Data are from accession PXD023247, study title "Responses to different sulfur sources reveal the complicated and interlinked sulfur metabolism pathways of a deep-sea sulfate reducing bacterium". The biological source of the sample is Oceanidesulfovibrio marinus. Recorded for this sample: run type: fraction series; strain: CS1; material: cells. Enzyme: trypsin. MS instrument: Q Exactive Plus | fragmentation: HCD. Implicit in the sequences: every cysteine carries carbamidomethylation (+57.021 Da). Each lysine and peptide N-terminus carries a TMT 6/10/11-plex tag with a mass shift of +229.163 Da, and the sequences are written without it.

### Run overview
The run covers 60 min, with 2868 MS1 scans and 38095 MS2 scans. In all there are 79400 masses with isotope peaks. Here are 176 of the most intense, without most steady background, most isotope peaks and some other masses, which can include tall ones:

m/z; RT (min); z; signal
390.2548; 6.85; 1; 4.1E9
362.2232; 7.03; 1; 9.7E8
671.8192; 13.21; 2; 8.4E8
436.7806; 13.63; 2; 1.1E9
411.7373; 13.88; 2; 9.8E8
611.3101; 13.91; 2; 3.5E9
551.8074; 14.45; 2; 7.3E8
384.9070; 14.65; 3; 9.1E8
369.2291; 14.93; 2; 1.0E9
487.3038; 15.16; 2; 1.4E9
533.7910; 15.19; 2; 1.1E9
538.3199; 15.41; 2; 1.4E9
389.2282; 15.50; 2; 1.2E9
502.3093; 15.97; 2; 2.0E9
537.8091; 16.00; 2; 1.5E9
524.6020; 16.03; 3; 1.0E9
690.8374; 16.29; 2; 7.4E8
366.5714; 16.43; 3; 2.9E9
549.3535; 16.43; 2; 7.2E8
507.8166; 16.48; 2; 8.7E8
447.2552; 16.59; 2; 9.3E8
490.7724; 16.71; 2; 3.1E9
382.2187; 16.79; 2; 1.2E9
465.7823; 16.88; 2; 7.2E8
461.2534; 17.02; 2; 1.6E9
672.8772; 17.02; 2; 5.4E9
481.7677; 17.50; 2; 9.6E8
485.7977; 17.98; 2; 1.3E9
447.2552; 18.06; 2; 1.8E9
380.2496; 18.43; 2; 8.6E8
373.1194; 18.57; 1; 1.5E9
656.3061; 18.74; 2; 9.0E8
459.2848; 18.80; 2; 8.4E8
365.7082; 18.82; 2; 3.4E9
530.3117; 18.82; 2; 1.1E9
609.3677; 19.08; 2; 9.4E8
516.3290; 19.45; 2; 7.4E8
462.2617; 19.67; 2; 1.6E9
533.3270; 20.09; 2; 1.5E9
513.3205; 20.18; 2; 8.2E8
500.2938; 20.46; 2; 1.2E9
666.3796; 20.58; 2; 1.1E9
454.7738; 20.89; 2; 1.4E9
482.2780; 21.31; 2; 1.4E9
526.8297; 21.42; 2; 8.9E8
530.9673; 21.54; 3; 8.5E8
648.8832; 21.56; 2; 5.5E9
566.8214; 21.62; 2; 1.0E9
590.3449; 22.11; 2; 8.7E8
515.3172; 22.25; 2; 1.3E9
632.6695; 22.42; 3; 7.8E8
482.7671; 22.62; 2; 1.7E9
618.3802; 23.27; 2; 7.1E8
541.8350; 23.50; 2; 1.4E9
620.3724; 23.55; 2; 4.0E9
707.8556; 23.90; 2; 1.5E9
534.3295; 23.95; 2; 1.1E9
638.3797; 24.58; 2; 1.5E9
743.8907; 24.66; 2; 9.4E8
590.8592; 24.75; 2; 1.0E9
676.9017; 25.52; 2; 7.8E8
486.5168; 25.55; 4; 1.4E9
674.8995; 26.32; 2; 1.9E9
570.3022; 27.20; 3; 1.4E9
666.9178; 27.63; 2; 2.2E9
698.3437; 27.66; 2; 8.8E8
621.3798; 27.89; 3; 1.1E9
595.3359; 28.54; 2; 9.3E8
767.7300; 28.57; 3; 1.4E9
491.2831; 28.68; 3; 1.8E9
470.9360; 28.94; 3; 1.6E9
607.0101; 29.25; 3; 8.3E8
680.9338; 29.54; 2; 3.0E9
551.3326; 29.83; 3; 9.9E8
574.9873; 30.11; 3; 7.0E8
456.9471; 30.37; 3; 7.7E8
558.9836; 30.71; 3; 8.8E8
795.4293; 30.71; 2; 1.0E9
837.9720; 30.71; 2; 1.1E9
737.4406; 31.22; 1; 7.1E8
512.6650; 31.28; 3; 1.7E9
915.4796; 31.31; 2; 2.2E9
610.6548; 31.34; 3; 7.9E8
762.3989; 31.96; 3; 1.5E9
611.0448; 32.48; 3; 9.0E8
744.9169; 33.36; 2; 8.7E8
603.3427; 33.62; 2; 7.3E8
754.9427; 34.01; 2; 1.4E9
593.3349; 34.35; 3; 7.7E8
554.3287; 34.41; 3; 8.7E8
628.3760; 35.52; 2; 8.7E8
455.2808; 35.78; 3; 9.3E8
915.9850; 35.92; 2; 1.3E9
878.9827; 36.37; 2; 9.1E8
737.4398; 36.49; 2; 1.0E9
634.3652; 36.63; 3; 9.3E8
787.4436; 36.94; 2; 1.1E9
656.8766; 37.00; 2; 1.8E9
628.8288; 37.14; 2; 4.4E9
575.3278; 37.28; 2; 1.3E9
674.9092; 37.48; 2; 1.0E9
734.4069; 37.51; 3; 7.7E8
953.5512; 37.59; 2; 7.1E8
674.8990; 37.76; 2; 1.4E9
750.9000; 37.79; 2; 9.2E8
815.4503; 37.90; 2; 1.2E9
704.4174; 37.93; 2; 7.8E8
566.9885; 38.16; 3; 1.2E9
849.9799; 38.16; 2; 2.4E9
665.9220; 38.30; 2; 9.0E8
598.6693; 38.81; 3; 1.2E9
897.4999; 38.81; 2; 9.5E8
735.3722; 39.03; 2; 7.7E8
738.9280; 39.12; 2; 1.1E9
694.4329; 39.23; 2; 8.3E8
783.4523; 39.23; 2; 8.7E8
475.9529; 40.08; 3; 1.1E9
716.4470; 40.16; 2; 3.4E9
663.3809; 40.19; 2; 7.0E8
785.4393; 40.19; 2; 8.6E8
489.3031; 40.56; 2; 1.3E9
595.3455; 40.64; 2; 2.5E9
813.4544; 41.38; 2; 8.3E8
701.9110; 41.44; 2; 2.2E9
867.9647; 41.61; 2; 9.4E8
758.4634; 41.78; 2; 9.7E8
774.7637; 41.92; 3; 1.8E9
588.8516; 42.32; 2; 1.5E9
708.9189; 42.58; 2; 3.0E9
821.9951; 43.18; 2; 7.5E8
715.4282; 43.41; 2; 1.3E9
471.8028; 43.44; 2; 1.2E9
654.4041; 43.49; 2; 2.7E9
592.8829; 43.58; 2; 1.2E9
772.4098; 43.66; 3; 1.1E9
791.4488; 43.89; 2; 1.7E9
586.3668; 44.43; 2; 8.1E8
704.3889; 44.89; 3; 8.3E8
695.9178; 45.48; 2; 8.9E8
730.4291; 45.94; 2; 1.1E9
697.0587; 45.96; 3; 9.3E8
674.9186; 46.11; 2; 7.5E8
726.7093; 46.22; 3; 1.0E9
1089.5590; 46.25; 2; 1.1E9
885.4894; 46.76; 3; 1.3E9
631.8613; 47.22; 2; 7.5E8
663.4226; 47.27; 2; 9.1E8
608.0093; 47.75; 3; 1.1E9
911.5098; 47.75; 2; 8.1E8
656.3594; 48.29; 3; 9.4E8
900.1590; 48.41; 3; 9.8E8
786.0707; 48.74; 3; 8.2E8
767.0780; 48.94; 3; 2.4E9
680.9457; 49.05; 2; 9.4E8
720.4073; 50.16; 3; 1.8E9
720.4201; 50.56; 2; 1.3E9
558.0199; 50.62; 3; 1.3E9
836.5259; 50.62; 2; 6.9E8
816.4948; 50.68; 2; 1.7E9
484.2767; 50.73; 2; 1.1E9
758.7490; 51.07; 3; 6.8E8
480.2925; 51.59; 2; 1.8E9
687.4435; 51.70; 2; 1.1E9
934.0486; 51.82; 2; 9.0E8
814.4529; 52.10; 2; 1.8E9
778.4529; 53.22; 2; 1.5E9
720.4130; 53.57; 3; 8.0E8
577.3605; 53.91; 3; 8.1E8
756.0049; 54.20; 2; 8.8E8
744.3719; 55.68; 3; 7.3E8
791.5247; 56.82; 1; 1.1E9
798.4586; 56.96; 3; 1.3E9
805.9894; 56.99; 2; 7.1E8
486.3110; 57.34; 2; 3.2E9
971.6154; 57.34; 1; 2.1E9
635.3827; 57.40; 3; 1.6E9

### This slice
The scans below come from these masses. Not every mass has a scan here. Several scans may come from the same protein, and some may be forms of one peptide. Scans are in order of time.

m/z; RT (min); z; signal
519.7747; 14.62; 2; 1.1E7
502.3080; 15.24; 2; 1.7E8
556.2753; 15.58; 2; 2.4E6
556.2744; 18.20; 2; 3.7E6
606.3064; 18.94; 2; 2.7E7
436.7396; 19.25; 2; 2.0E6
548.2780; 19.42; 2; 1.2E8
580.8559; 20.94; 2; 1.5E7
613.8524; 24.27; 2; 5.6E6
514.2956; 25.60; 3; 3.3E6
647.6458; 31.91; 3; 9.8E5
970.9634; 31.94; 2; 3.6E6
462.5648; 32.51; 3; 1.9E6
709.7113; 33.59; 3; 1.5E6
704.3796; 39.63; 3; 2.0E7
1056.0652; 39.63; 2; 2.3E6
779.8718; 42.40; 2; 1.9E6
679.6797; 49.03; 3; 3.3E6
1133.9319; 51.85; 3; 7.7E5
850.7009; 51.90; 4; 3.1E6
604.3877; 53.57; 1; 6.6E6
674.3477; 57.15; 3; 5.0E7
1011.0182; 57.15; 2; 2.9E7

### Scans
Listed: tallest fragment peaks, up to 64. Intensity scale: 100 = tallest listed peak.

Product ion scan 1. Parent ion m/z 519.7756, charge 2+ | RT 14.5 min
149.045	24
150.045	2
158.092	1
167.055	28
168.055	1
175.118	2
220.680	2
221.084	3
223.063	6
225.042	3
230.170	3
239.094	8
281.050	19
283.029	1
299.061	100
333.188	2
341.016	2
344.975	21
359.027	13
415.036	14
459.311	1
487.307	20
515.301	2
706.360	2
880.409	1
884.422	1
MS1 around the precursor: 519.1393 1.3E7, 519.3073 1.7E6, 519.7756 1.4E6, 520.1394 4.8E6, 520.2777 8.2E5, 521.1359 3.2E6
Annotation: 230.170 = tag ion, 175.118 = y1, 333.188 = y3, 706.360 = b4, 158.092 = y1-NH3
Match: EFAETGR
Confidence: 90%
Protein: Lipoyl synthase (lipA, A0ABX6NMN0)

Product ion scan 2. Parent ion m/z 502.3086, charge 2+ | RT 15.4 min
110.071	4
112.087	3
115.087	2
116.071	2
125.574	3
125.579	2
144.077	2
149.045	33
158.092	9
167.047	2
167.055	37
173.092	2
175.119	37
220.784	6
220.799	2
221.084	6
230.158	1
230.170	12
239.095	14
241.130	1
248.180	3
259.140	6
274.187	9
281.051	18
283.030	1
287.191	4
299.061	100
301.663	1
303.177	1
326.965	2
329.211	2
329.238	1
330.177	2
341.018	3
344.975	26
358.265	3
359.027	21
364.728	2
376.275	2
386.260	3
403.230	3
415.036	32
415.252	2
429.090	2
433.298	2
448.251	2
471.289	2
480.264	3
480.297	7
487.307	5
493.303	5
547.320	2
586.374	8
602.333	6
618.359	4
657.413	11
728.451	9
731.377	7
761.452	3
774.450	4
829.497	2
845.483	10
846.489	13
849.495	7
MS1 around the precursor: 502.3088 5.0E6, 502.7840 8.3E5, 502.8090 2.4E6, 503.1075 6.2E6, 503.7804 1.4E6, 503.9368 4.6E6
Annotation: 175.119 = y1, 230.170 = tag ion, 657.413 = b5, 158.092 = y1-NH3, 728.451 = b6, 586.374 = b4, 259.140 = y2-NH3, 487.307 = b3, 493.303 = prec-H2O++, 287.191 = b1, 618.359 = y6, 112.087 = immonium R-NH3, 386.260 = b2, 358.265 = a2, 330.177 = y3-NH3, 829.497 = b7
Match: GVTVAATR
Confidence: 99%
Protein: Phosphoribosylamine--glycine ligase (purD, A0ABX6NHR4)

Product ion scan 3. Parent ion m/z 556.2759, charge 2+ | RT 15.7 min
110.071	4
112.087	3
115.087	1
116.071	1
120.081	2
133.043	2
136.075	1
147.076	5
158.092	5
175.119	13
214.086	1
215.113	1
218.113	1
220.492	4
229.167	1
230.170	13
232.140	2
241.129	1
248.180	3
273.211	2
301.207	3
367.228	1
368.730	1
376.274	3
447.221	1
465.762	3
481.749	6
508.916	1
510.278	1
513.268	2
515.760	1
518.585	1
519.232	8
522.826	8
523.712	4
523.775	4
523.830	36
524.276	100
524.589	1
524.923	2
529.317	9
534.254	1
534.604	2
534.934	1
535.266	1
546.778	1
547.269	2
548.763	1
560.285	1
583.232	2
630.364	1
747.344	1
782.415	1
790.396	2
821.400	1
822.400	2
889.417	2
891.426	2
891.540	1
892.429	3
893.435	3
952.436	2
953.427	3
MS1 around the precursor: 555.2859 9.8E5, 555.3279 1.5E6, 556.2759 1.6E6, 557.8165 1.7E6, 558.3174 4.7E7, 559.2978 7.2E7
Annotation: 524.276 = prec-CH4SO++, 175.119 = y1, 230.170 = tag ion, 529.317 = b3, 519.232 = y4-CH4SO, 158.092 = y1-NH3, 112.087 = immonium R-NH3, 301.207 = b1, 583.232 = y4, 273.211 = a1, 133.043 = immonium C(cam), 790.396 = b5, 547.269 = prec-H2O++, 630.364 = b4, 747.344 = y6-CH4SO
Match: ALDTCM[+15.9949]R
Confidence: 90%
Protein: Phosphoribosylamine--glycine ligase (purD, A0ABX6NHR4)

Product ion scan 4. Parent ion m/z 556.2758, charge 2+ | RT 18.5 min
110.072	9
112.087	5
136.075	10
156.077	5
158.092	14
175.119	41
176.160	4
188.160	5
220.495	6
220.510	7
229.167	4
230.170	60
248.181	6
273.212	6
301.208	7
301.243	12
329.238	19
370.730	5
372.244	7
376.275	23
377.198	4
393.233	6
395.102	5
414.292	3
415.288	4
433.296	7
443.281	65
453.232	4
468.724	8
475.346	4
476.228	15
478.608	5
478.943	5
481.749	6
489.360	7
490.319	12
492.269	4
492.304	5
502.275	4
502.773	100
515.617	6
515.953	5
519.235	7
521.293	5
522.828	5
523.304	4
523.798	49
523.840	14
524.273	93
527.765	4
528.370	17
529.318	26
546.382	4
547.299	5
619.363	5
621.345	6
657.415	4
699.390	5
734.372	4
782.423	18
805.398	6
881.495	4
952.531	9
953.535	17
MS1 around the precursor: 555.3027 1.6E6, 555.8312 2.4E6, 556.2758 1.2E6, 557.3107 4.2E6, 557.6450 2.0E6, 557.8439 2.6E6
The same precursor as scan 3, but 3 min later. Recurring here: that scan's b1, b3 and y1.
Annotation: 524.273 = prec-CH4SO++, 230.170 = tag ion, 175.119 = y1, 529.318 = b3, 158.092 = y1-NH3, 519.235 = y4-CH4SO, 301.208 = b1, 273.212 = a1, 112.087 = immonium R-NH3, 414.292 = b2
Match: ALDTCM[+15.9949]R
Confidence: 90%
Protein: Phosphoribosylamine--glycine ligase (purD, A0ABX6NHR4)

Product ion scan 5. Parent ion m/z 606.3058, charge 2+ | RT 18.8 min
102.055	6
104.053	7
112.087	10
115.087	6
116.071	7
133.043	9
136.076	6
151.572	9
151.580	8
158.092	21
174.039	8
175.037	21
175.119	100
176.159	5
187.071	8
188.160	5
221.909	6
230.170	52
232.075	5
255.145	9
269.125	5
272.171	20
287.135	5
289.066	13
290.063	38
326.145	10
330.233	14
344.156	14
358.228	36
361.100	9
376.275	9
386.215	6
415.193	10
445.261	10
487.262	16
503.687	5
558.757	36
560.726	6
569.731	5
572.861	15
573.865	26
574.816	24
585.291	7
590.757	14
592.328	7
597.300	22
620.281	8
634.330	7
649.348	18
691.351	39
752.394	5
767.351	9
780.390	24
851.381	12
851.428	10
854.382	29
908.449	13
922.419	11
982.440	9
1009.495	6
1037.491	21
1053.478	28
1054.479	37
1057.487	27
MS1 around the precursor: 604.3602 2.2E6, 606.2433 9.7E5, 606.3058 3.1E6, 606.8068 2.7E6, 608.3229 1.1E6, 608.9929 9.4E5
Annotation: 175.119 = y1, 230.170 = tag ion, 358.228 = b1, 854.382 = y8, 780.390 = b5, 597.300 = prec-H2O++, 1037.491 = b8, 158.092 = y1-NH3, 649.348 = b4, 330.233 = a1, 344.156 = y3-NH3, 908.449 = b7, 112.087 = immonium R-NH3, 415.193 = y4-NH3, 445.261 = b2, 851.428 = b6, 767.351 = y7, 620.281 = y6, 592.328 = b3, 104.053 = immonium M, 102.055 = immonium E, 1009.495 = a8, 287.135 = y2-NH3, 752.394 = a5
Match: QSFGMAGER
Confidence: 99%
Protein: Phosphoribosylamine--glycine ligase (purD, A0ABX6NHR4)

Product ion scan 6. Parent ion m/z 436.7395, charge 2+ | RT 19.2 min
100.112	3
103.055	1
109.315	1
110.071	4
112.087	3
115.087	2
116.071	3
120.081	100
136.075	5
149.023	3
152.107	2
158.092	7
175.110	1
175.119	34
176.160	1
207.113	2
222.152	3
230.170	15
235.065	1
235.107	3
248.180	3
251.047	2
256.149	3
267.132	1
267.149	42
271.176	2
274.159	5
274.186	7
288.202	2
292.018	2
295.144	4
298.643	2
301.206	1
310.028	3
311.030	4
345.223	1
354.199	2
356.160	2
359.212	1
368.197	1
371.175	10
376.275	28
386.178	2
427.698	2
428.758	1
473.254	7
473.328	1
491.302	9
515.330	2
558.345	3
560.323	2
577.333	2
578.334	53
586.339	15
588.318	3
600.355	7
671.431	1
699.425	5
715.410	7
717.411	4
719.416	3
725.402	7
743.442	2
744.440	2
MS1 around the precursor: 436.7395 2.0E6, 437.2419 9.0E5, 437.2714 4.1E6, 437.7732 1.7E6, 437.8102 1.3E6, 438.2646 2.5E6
Annotation: nothing assigned
Match: not identified

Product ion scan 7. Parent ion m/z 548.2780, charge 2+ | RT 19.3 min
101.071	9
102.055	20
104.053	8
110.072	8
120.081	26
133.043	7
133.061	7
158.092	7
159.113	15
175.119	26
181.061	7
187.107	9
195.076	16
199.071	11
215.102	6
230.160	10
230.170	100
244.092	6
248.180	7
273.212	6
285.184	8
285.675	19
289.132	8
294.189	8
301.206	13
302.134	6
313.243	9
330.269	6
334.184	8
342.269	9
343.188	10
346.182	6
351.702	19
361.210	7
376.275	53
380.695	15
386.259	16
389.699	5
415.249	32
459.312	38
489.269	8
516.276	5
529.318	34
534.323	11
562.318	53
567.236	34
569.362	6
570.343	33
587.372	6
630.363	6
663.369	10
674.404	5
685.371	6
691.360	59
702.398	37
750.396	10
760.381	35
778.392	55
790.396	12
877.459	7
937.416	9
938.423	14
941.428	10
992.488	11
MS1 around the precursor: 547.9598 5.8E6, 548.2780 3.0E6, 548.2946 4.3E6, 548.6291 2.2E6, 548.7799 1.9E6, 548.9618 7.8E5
Relative to scan 4, the neutral mass is about 16.00 Da lighter. Shared peaks include scan 4's b1, b3 and y1.
Annotation: 230.170 = tag ion, 529.318 = b3, 567.236 = y4, 175.119 = y1, 301.206 = b1, 790.396 = b5, 104.053 = immonium M, 289.132 = y2-NH3, 158.092 = y1-NH3, 133.043 = immonium C(cam), 273.212 = a1, 630.363 = b4
Match: ALDTCMR
Confidence: 90%
Protein: Phosphoribosylamine--glycine ligase (purD, A0ABX6NHR4)

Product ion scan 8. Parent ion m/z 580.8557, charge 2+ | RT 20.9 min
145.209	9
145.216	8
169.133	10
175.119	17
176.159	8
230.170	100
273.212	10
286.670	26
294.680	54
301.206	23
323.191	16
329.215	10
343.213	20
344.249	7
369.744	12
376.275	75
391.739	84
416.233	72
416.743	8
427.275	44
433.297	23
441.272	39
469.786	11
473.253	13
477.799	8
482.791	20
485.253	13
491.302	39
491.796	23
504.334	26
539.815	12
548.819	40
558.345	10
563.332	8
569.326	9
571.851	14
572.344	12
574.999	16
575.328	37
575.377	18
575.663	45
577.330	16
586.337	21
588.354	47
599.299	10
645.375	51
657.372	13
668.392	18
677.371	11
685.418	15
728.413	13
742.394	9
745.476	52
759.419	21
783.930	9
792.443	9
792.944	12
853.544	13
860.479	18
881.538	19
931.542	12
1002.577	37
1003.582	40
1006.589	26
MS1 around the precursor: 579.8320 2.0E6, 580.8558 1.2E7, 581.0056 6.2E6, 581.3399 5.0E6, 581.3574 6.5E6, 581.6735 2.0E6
Annotation: 230.170 = tag ion, 376.275 = y1, 416.233 = b2, 745.476 = y6, 504.334 = y3, 433.297 = y2, 301.206 = b1, 586.337 = b4, 571.851 = prec-H2O++, 728.413 = b6, 657.372 = b5, 473.253 = b3, 572.344 = prec-NH3++, 273.212 = a1, 558.345 = y4-NH3
Match: ADGLAAGK
Confidence: 99%
Protein: Phosphoribosylamine--glycine ligase (purD, A0ABX6NHR4)
Further peaks fit a co-eluting peptide: RGELPVTNGPDK [z=3] - 491.302 = y2, 588.354 = y3, 645.375 = y4, 685.418 = b4, 759.419 = y5, 881.538 = b6

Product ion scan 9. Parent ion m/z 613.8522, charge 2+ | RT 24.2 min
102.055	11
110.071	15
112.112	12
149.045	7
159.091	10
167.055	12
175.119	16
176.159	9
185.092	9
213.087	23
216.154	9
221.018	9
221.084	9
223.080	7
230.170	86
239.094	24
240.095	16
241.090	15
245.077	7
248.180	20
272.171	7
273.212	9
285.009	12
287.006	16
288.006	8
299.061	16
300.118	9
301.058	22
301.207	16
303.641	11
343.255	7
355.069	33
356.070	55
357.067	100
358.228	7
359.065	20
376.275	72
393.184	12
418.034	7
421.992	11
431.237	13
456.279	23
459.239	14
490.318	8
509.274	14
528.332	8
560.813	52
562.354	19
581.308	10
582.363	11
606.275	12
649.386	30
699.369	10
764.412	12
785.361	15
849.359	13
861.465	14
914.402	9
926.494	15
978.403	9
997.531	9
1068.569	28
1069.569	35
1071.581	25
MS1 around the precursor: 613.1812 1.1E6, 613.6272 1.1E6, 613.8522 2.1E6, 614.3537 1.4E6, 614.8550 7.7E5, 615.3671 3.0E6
Annotation: 230.170 = tag ion, 376.275 = y1, 301.207 = b1, 926.494 = y6, 699.369 = y3, 273.212 = a1, 528.332 = b4, 358.228 = b2
Match: AGGLCYK
Confidence: 90%
Protein: Altronate hydrolase (DQK91_19190, A0A6P1ZDA7)
Further peaks fit a co-eluting peptide: NDM[+15.9949]AGDEPDSWK [z=3] - 459.239 = b2, 562.354 = y2, 606.275 = b3, 649.386 = y3, 764.412 = y4, 849.359 = b6, 861.465 = y5, 978.403 = b7

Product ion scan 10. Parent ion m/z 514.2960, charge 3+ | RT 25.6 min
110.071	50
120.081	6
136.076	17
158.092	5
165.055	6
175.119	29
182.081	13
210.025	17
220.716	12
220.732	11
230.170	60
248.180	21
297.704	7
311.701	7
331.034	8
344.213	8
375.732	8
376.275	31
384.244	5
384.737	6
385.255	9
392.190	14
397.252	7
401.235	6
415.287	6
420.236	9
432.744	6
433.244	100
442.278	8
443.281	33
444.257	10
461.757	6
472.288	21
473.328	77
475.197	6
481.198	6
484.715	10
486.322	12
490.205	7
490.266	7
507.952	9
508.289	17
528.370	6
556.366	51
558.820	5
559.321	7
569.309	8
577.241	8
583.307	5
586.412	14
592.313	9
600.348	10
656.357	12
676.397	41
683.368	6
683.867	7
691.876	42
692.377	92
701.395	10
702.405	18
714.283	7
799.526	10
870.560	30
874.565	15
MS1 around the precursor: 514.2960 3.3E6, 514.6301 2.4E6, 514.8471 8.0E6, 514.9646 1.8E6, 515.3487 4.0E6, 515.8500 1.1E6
Annotation: nothing assigned
Match: unassigned

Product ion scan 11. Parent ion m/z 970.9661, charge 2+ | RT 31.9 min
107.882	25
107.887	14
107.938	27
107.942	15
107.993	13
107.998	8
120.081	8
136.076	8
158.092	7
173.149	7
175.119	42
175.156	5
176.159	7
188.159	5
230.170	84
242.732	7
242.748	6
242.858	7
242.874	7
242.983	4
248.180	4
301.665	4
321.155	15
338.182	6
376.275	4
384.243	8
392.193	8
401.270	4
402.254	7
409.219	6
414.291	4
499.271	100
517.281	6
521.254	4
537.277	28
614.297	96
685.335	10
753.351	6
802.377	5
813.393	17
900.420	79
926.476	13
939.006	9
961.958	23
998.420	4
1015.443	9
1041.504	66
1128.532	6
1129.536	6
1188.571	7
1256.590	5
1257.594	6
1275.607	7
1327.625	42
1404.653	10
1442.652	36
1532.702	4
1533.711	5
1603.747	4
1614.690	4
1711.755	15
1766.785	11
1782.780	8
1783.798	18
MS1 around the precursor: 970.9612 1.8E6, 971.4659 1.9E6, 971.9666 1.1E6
Annotation: 499.271 = b3, 614.297 = b4, 230.170 = tag ion, 900.420 = y7, 1041.504 = b8, 1327.625 = y11, 175.119 = y1, 1442.652 = y12, 537.277 = y4, 961.958 = prec-H2O++, 813.393 = b6, 321.155 = y2-NH3, 926.476 = b7, 685.335 = b5, 1404.653 = b11, 1015.443 = y8, 136.076 = immonium Y, 392.193 = y3-NH3, 120.081 = immonium F, 384.243 = b2, 158.092 = y1-NH3, 1275.607 = b10, 1188.571 = b9, 1257.594 = b10-H2O, 1129.536 = y9 iso1, 1128.532 = y9, 753.351 = y6, 409.219 = y3, 338.182 = y2, 1533.711 = b12 iso1, 1256.590 = y10, 1603.747 = b13, 1532.702 = b12, 1614.690 = y14, 998.420 = y8-NH3
Match: PGDDAQLDFSEQAYR
Confidence: 99%
Protein: HprK-related kinase B (E8L03_06210, A0ABX6NER6)

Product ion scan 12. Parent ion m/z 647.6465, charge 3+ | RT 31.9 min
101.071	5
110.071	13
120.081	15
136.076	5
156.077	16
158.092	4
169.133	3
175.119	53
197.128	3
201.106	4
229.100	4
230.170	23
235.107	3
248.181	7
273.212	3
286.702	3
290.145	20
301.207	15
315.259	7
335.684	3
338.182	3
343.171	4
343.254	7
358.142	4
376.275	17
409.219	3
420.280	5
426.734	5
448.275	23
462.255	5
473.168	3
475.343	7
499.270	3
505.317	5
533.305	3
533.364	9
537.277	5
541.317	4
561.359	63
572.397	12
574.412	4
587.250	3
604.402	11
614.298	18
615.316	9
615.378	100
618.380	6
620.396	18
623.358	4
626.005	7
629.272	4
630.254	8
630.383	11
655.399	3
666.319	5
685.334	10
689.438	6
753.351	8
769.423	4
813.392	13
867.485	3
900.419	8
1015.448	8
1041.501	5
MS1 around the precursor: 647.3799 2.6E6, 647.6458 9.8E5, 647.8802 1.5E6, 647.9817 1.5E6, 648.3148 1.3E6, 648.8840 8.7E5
The same neutral mass as scan 11, at another charge and at about the same time. The peaks in common include scan 11's b8, y1, y2, y3, y4, y6, y7 and y8.
Annotation: 175.119 = y1, 230.170 = tag ion, 614.298 = b4, 120.081 = immonium F, 813.392 = b6, 685.334 = b5, 753.351 = y6, 1015.448 = y8, 900.419 = y7, 101.071 = immonium Q, 666.319 = y5, 136.076 = immonium Y, 537.277 = y4, 1041.501 = b8, 158.092 = y1-NH3, 338.182 = y2, 499.270 = b3, 409.219 = y3
Match: PGDDAQLDFSEQAYR
Confidence: 99%
Protein: HprK-related kinase B (E8L03_06210, A0ABX6NER6)

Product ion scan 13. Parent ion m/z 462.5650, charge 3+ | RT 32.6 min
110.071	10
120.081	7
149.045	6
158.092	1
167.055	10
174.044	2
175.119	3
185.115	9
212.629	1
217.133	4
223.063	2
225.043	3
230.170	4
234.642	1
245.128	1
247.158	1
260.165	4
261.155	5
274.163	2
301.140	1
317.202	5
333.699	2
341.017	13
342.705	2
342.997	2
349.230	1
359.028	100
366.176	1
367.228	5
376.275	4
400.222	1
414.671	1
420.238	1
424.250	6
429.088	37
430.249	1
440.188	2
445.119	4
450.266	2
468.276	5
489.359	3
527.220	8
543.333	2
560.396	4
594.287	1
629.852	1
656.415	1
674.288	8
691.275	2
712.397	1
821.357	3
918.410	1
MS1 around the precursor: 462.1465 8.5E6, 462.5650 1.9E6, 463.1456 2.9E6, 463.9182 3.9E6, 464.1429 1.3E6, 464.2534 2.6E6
Annotation: nothing assigned
Match: no confident match

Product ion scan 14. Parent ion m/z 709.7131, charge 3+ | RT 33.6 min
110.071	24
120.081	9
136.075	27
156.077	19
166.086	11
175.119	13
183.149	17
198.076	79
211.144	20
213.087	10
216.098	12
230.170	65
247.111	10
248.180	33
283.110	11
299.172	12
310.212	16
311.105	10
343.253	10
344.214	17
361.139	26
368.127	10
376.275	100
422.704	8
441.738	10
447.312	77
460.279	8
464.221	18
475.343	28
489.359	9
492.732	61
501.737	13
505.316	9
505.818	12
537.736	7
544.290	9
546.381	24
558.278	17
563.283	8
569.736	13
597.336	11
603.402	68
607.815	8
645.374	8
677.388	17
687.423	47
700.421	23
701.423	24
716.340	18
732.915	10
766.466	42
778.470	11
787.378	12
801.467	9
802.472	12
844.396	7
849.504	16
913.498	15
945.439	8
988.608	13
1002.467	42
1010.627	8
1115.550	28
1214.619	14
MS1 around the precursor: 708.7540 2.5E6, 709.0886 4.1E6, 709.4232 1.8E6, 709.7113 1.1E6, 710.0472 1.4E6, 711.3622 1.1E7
Annotation: 376.275 = y1, 447.312 = y2, 603.402 = y4, 230.170 = tag ion, 1002.467 = b9, 766.466 = y5, 1115.550 = b10, 136.075 = immonium Y, 546.381 = y3, 716.340 = b5, 849.504 = y6-CH4SO, 913.498 = y6, 1214.619 = b11, 787.378 = b6, 216.098 = internal GTG, 368.127 = internal M[+15.9949]YG, 544.290 = b3, 945.439 = b8, 844.396 = b7
Match: DAQGDAGTGLVM[+15.9949]YGVAK
Confidence: 99%
Protein: HprK-related kinase B (E8L03_06210, A0ABX6NER6)

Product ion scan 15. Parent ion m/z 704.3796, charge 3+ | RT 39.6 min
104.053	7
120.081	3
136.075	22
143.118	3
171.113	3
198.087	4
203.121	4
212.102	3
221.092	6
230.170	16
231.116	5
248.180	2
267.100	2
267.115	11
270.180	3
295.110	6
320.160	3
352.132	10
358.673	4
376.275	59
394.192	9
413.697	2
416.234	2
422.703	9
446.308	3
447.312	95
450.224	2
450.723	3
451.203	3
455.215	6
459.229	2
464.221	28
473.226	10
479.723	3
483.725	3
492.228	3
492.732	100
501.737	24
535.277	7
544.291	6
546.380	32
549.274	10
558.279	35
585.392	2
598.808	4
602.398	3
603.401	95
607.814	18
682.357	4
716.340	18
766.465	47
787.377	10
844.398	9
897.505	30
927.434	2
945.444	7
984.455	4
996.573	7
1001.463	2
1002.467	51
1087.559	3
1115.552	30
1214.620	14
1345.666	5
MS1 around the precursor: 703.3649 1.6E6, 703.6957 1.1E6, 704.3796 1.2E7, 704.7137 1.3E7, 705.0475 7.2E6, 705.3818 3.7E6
Compared with scan 14, the neutral mass is about 16.00 Da lighter. Shared peaks include that scan's b9, b10, b11, y1, y2, y3, y4 and y5. Moved by the same mass: that scan's y6 to 897.505.
Annotation: 447.312 = y2, 603.401 = y4, 376.275 = y1, 1002.467 = b9, 766.465 = y5, 546.380 = y3, 897.505 = y6, 1115.552 = b10, 136.075 = immonium Y, 716.340 = b5, 230.170 = tag ion, 1214.620 = b11, 267.115 = internal MY-CO, 787.377 = b6, 352.132 = internal MYG, 844.398 = b7, 996.573 = y7, 945.444 = b8, 104.053 = immonium M, 221.092 = internal YG, 544.291 = b3, 295.110 = internal MY, 231.116 = internal VM, 1345.666 = b12, 984.455 = b9-H2O, 203.121 = internal VM-CO, 1087.559 = a10, 143.118 = internal GL-CO, 171.113 = internal GL, 270.180 = internal GLV, 451.203 = internal VMYG, 320.160 = internal YGV, 927.434 = b8-H2O, 585.392 = y4-H2O, 416.234 = b2
Match: DAQGDAGTGLVMYGVAK
Confidence: 99%
Protein: HprK-related kinase B (E8L03_06210, A0ABX6NER6)

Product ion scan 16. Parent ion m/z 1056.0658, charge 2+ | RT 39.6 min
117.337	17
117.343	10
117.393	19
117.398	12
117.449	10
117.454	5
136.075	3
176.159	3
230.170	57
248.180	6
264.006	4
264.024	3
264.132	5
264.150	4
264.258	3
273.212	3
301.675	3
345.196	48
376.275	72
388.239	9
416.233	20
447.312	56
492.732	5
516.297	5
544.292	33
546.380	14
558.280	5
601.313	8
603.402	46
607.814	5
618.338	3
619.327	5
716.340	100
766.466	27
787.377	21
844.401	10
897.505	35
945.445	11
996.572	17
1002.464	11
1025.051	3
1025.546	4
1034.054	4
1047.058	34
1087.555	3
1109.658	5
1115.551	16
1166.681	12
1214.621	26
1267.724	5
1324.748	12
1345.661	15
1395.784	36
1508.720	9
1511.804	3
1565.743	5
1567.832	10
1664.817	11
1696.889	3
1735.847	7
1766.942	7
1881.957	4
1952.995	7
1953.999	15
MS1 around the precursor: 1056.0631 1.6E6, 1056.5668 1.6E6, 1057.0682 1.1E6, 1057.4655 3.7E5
Same neutral mass as scan 15, in a different charge state and at about the same time. Shared peaks include that scan's b12, y1, y2, y3, y4, y5, y6 and y7.
Annotation: 716.340 = b5, 376.275 = y1, 230.170 = tag ion, 447.312 = y2, 345.196 = b1, 603.402 = y4, 1395.784 = y12, 897.505 = y6, 1047.058 = prec-H2O++, 544.292 = b3, 766.466 = y5, 1214.621 = b11, 787.377 = b6, 416.233 = b2, 996.572 = y7, 1115.551 = b10, 1345.661 = b12, 546.380 = y3, 1166.681 = y9, 1324.748 = y11, 1002.464 = b9, 945.445 = b8, 1664.817 = b15, 844.401 = b7, 1567.832 = y14, 388.239 = a2, 1508.720 = b13, 601.313 = b4, 1735.847 = b16, 1766.942 = y16, 1565.743 = b14, 516.297 = a3, 1267.724 = y10, 1109.658 = y8, 1087.555 = a10, 136.075 = immonium Y
Match: DAQGDAGTGLVMYGVAK
Confidence: 99%
Protein: HprK-related kinase B (E8L03_06210, A0ABX6NER6)

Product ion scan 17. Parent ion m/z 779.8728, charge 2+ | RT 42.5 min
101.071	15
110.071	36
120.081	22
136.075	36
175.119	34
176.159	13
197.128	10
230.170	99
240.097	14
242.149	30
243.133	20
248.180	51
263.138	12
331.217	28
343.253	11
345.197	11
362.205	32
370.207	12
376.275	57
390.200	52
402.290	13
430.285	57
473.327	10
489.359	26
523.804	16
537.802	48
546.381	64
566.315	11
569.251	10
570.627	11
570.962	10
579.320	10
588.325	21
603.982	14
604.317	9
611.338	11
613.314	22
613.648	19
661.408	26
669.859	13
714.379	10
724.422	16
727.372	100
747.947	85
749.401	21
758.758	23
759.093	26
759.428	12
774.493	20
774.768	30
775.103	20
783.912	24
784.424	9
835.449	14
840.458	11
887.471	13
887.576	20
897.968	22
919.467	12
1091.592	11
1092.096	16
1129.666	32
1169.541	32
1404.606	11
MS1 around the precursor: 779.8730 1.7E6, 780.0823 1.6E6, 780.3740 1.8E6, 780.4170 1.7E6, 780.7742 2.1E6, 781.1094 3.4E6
Annotation: 230.170 = tag ion, 390.200 = b1, 175.119 = y1, 362.205 = a1, 1169.541 = y9, 120.081 = immonium F, 714.379 = b4, 569.251 = y4
Match: CPNIFECFSR
Confidence: 90%
Protein: Lipoyl synthase (lipA, A0ABX6NMN0)

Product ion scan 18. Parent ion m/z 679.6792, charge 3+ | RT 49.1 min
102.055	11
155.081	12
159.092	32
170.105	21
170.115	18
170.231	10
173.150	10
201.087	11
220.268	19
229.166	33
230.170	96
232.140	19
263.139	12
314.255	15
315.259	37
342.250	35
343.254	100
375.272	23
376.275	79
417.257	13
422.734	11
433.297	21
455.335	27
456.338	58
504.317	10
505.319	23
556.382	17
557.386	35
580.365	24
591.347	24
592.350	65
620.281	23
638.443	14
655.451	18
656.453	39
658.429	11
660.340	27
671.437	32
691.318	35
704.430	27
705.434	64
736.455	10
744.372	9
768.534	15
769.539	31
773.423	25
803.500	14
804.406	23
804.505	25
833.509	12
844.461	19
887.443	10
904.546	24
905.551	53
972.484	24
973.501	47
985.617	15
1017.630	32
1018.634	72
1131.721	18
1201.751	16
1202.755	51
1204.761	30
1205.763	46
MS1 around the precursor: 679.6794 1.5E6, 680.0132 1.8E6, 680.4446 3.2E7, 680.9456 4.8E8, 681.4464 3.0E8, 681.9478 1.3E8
Annotation: 343.254 = b1, 230.170 = tag ion, 973.501 = b7, 315.259 = a1, 691.318 = y6, 660.340 = b4, 773.423 = b5, 804.406 = y7, 620.281 = y5, 232.140 = y2, 844.461 = b6, 102.055 = immonium E, 887.443 = y8-CH4SO
Match: LDSDLAELM[+15.9949]LACVEGR
Confidence: 99%
Protein: Phosphoribosylamine--glycine ligase (purD, A0ABX6NHR4)

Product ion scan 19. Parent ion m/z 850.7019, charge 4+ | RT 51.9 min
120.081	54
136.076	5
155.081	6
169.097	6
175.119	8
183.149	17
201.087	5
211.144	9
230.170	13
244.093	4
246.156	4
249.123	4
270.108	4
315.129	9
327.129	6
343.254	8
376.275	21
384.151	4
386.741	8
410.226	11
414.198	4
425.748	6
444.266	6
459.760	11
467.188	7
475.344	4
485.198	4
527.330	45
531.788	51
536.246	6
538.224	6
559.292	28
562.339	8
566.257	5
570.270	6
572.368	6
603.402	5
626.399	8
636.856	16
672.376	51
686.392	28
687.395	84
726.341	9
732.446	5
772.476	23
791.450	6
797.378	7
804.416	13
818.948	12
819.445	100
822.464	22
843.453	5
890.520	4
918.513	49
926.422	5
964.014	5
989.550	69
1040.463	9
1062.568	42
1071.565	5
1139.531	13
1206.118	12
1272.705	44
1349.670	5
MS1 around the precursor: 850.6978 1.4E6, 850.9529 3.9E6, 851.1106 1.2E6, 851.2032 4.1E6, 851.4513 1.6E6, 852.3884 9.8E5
Annotation: 819.445 = b5, 989.550 = b7, 120.081 = immonium F, 531.788 = y10++, 672.376 = b4, 918.513 = b6, 527.330 = y5, 1272.705 = y12, 1062.568 = y10, 686.392 = y13++, 559.292 = b3, 183.149 = internal PI-CO, 636.856 = y12++, 804.416 = y25+++, 230.170 = tag ion, 1206.118 = y25++, 315.129 = internal AEN, 211.144 = internal PI, 626.399 = y6, 175.119 = y1, 536.246 = internal PDSHV, 444.266 = b2, 169.097 = internal AP, 327.129 = internal PGN[+0.9840]G, 425.748 = y8++, 155.081 = internal PG, 791.450 = a5, 201.087 = internal AE, 1071.565 = y22++, 843.453 = y16++, 270.108 = internal PGN[+0.9840], 384.151 = internal PGN[+0.9840]GG, 244.093 = internal EN, 485.198 = internal PGN[+0.9840]GGT, 890.520 = a6, 414.198 = internal AENV, 246.156 = y2
Match: VDDIFVAPGN[+0.9840]GGTAGIAENVPIPDSHVPALAR
Confidence: 85%
Protein: Phosphoribosylamine--glycine ligase (purD, A0ABX6NHR4)

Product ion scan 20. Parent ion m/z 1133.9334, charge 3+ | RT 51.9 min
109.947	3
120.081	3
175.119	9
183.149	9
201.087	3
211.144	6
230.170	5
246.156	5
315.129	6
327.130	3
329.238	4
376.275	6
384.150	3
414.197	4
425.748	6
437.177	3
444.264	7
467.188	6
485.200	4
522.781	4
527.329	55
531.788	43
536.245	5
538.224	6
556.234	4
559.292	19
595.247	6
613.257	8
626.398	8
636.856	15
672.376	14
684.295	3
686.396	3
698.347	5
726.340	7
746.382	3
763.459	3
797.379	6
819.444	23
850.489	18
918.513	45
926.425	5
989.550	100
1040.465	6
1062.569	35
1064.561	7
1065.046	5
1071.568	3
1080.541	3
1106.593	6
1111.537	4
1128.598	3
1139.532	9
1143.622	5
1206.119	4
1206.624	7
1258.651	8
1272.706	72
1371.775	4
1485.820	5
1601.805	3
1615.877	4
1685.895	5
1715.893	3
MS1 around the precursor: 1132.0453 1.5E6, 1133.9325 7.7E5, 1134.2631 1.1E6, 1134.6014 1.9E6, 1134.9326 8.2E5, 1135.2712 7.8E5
Same neutral mass as scan 19, in a different charge state and at about the same time. The peaks in common include scan 19's y8++, y10, y10++, y12, y12++, y13++, y22++ and y25++.
Annotation: 989.550 = b7, 1272.706 = y12, 527.329 = y5, 918.513 = b6, 531.788 = y10++, 1062.569 = y10, 819.444 = b5, 559.292 = b3, 850.489 = y8, 636.856 = y12++, 672.376 = b4, 183.149 = internal PI-CO, 175.119 = y1, 1258.651 = b10, 626.398 = y6, 1206.624 = y25++ iso1, 444.264 = b2, 315.129 = internal AEN, 425.748 = y8++, 211.144 = internal PI, 230.170 = tag ion, 536.245 = internal PDSHV, 1485.820 = y14, 1685.895 = y16, 246.156 = y2, 1143.622 = b9, 414.197 = internal AENV, 1371.775 = y13, 485.200 = internal PGN[+0.9840]GGT, 329.238 = b1, 522.781 = y10-H2O++, 1206.119 = y25++, 686.396 = y13++, 437.177 = internal PDSH, 201.087 = internal AE, 384.150 = internal PGN[+0.9840]GG, 763.459 = y7, 327.130 = internal PGN[+0.9840]G, 1601.805 = b15, 1071.568 = y22++, 120.081 = immonium F
Match: VDDIFVAPGN[+0.9840]GGTAGIAENVPIPDSHVPALAR
Confidence: 98%
Protein: Phosphoribosylamine--glycine ligase (purD, A0ABX6NHR4)

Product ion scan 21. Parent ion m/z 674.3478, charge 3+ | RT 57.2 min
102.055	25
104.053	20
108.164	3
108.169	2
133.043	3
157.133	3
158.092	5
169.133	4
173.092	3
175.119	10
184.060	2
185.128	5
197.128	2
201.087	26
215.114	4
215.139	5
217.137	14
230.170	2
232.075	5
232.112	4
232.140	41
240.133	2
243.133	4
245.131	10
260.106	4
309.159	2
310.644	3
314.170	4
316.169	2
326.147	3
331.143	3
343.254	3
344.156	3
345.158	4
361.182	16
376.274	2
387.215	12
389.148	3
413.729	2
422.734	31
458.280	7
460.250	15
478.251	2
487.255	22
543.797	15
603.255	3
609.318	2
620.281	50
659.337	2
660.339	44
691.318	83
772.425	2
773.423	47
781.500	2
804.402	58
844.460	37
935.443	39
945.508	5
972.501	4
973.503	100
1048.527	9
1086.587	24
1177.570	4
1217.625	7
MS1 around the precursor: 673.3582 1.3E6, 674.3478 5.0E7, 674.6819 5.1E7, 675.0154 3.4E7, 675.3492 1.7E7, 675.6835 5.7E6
Compared with scan 18, this peptide measures about 15.99 Da lighter. The peaks in common include scan 18's b4, b5, b6, b7, y2, y5, y6 and y7.
Annotation: 973.503 = b7, 691.318 = y6, 804.402 = y7, 620.281 = y5, 773.423 = b5, 660.339 = b4, 232.140 = y2, 935.443 = y8, 844.460 = b6, 201.087 = internal AE, 102.055 = immonium E, 1086.587 = b8, 487.255 = internal ELML, 104.053 = immonium M, 361.182 = y3, 460.250 = y4, 217.137 = internal LM-CO, 245.131 = internal LM, 175.119 = y1, 1048.527 = y9, 1217.625 = b9, 458.280 = b2, 945.508 = a7, 232.075 = internal AC, 215.139 = internal EL-CO, 185.128 = internal LA, 158.092 = y1-NH3, 232.112 = internal CV-CO, 345.158 = internal LAC, 260.106 = internal CV, 243.133 = internal EL, 215.114 = y2-NH3, 314.170 = internal LAE, 1177.570 = y10, 157.133 = internal LA-CO, 603.255 = y5-NH3, 310.644 = y5++, 344.156 = y3-NH3, 389.148 = internal CVE, 133.043 = immonium C(cam), 343.254 = b1, 331.143 = internal ACV, 173.092 = internal AE-CO, 230.170 = tag ion, 316.169 = internal MLA
Match: LDSDLAELMLACVEGR
Confidence: 99%
Protein: Phosphoribosylamine--glycine ligase (purD, A0ABX6NHR4)

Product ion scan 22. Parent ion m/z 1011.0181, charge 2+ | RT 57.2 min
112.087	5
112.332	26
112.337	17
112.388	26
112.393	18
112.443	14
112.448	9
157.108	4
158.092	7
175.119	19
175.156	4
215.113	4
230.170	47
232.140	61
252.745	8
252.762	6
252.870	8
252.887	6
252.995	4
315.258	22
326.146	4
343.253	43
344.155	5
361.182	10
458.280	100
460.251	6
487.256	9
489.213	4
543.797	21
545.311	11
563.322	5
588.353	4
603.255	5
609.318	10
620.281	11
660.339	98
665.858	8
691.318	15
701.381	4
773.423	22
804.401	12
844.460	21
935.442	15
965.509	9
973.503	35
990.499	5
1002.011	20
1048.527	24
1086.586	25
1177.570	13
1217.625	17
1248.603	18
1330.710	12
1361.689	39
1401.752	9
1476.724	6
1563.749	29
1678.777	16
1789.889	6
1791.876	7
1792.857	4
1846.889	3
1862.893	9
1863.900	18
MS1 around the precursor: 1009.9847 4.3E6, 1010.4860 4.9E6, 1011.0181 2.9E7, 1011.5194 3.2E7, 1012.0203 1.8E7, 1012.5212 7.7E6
Same neutral mass as scan 21, at another charge and at about the same time. Recurring here: scan 21's y3, y4, y5, y6, y7, y8, y9 and y10.
Annotation: 458.280 = b2, 660.339 = b4, 232.140 = y2, 230.170 = tag ion, 343.253 = b1, 1361.689 = y12, 973.503 = b7, 1563.749 = y14, 1086.586 = b8, 1048.527 = y9, 315.258 = a1, 773.423 = b5, 844.460 = b6, 1002.011 = prec-H2O++, 175.119 = y1, 1248.603 = y11, 1217.625 = b9, 1678.777 = y15, 691.318 = y6, 935.442 = y8, 1177.570 = y10, 1330.710 = b10, 804.401 = y7, 620.281 = y5, 545.311 = b3, 361.182 = y3, 1401.752 = b11, 487.256 = internal ELML, 158.092 = y1-NH3, 460.251 = y4, 1476.724 = y13, 1789.889 = b14, 112.087 = immonium R-NH3, 603.255 = y5-NH3, 344.155 = y3-NH3, 215.113 = y2-NH3, 157.108 = y1-H2O
Match: LDSDLAELMLACVEGR
Confidence: 99%
Protein: Phosphoribosylamine--glycine ligase (purD, A0ABX6NHR4)

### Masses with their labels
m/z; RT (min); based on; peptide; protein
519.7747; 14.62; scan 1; EFAETGR; lipA
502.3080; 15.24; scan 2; GVTVAATR; purD
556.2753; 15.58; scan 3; ALDTCM[+15.9949]R; purD
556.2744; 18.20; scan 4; ALDTCM[+15.9949]R; purD
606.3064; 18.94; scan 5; QSFGMAGER; purD
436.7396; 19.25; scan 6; not assigned; -
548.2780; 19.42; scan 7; ALDTCMR; purD
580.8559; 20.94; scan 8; ADGLAAGK; purD
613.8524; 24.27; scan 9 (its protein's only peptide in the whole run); AGGLCYK; Altronate hydrolase (A0A6P1ZDA7) (rests on one peptide)
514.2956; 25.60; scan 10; not assigned; -
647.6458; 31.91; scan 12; PGDDAQLDFSEQAYR; HprK-related kinase B (A0ABX6NER6)
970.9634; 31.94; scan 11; PGDDAQLDFSEQAYR; HprK-related kinase B (A0ABX6NER6)
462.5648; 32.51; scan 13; not assigned; -
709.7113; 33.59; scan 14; DAQGDAGTGLVM[+15.9949]YGVAK; HprK-related kinase B (A0ABX6NER6)
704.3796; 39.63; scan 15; DAQGDAGTGLVMYGVAK; HprK-related kinase B (A0ABX6NER6)
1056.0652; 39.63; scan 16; DAQGDAGTGLVMYGVAK; HprK-related kinase B (A0ABX6NER6)
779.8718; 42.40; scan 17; CPNIFECFSR; lipA
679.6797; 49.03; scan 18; LDSDLAELM[+15.9949]LACVEGR; purD
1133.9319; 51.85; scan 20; VDDIFVAPGN[+0.9840]GGTAGIAENVPIPDSHVPALAR; purD
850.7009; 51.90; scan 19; VDDIFVAPGN[+0.9840]GGTAGIAENVPIPDSHVPALAR; purD
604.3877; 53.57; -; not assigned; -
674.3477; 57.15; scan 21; LDSDLAELMLACVEGR; purD
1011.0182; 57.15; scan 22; LDSDLAELMLACVEGR; purD

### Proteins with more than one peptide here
- Scans 1 and 17: 2 peptides of Lipoyl synthase (lipA, A0ABX6NMN0). These scans cover residues 26-32 and 48-57 of its 285 residues.
- Scans 2, 3, 4, 5, 7, 8, 18, 19, 20, 21 and 22: 6 peptides of Phosphoribosylamine--glycine ligase (purD, A0ABX6NHR4). These scans cover residues 25-56, 144-159, 165-171, 173-181 and 300-315 of its 423 residues.
- Scans 11, 12, 14, 15 and 16: 2 peptides of HprK-related kinase B (E8L03_06210, A0ABX6NER6). These scans cover residues 203-219 and 322-336 of its 366 residues.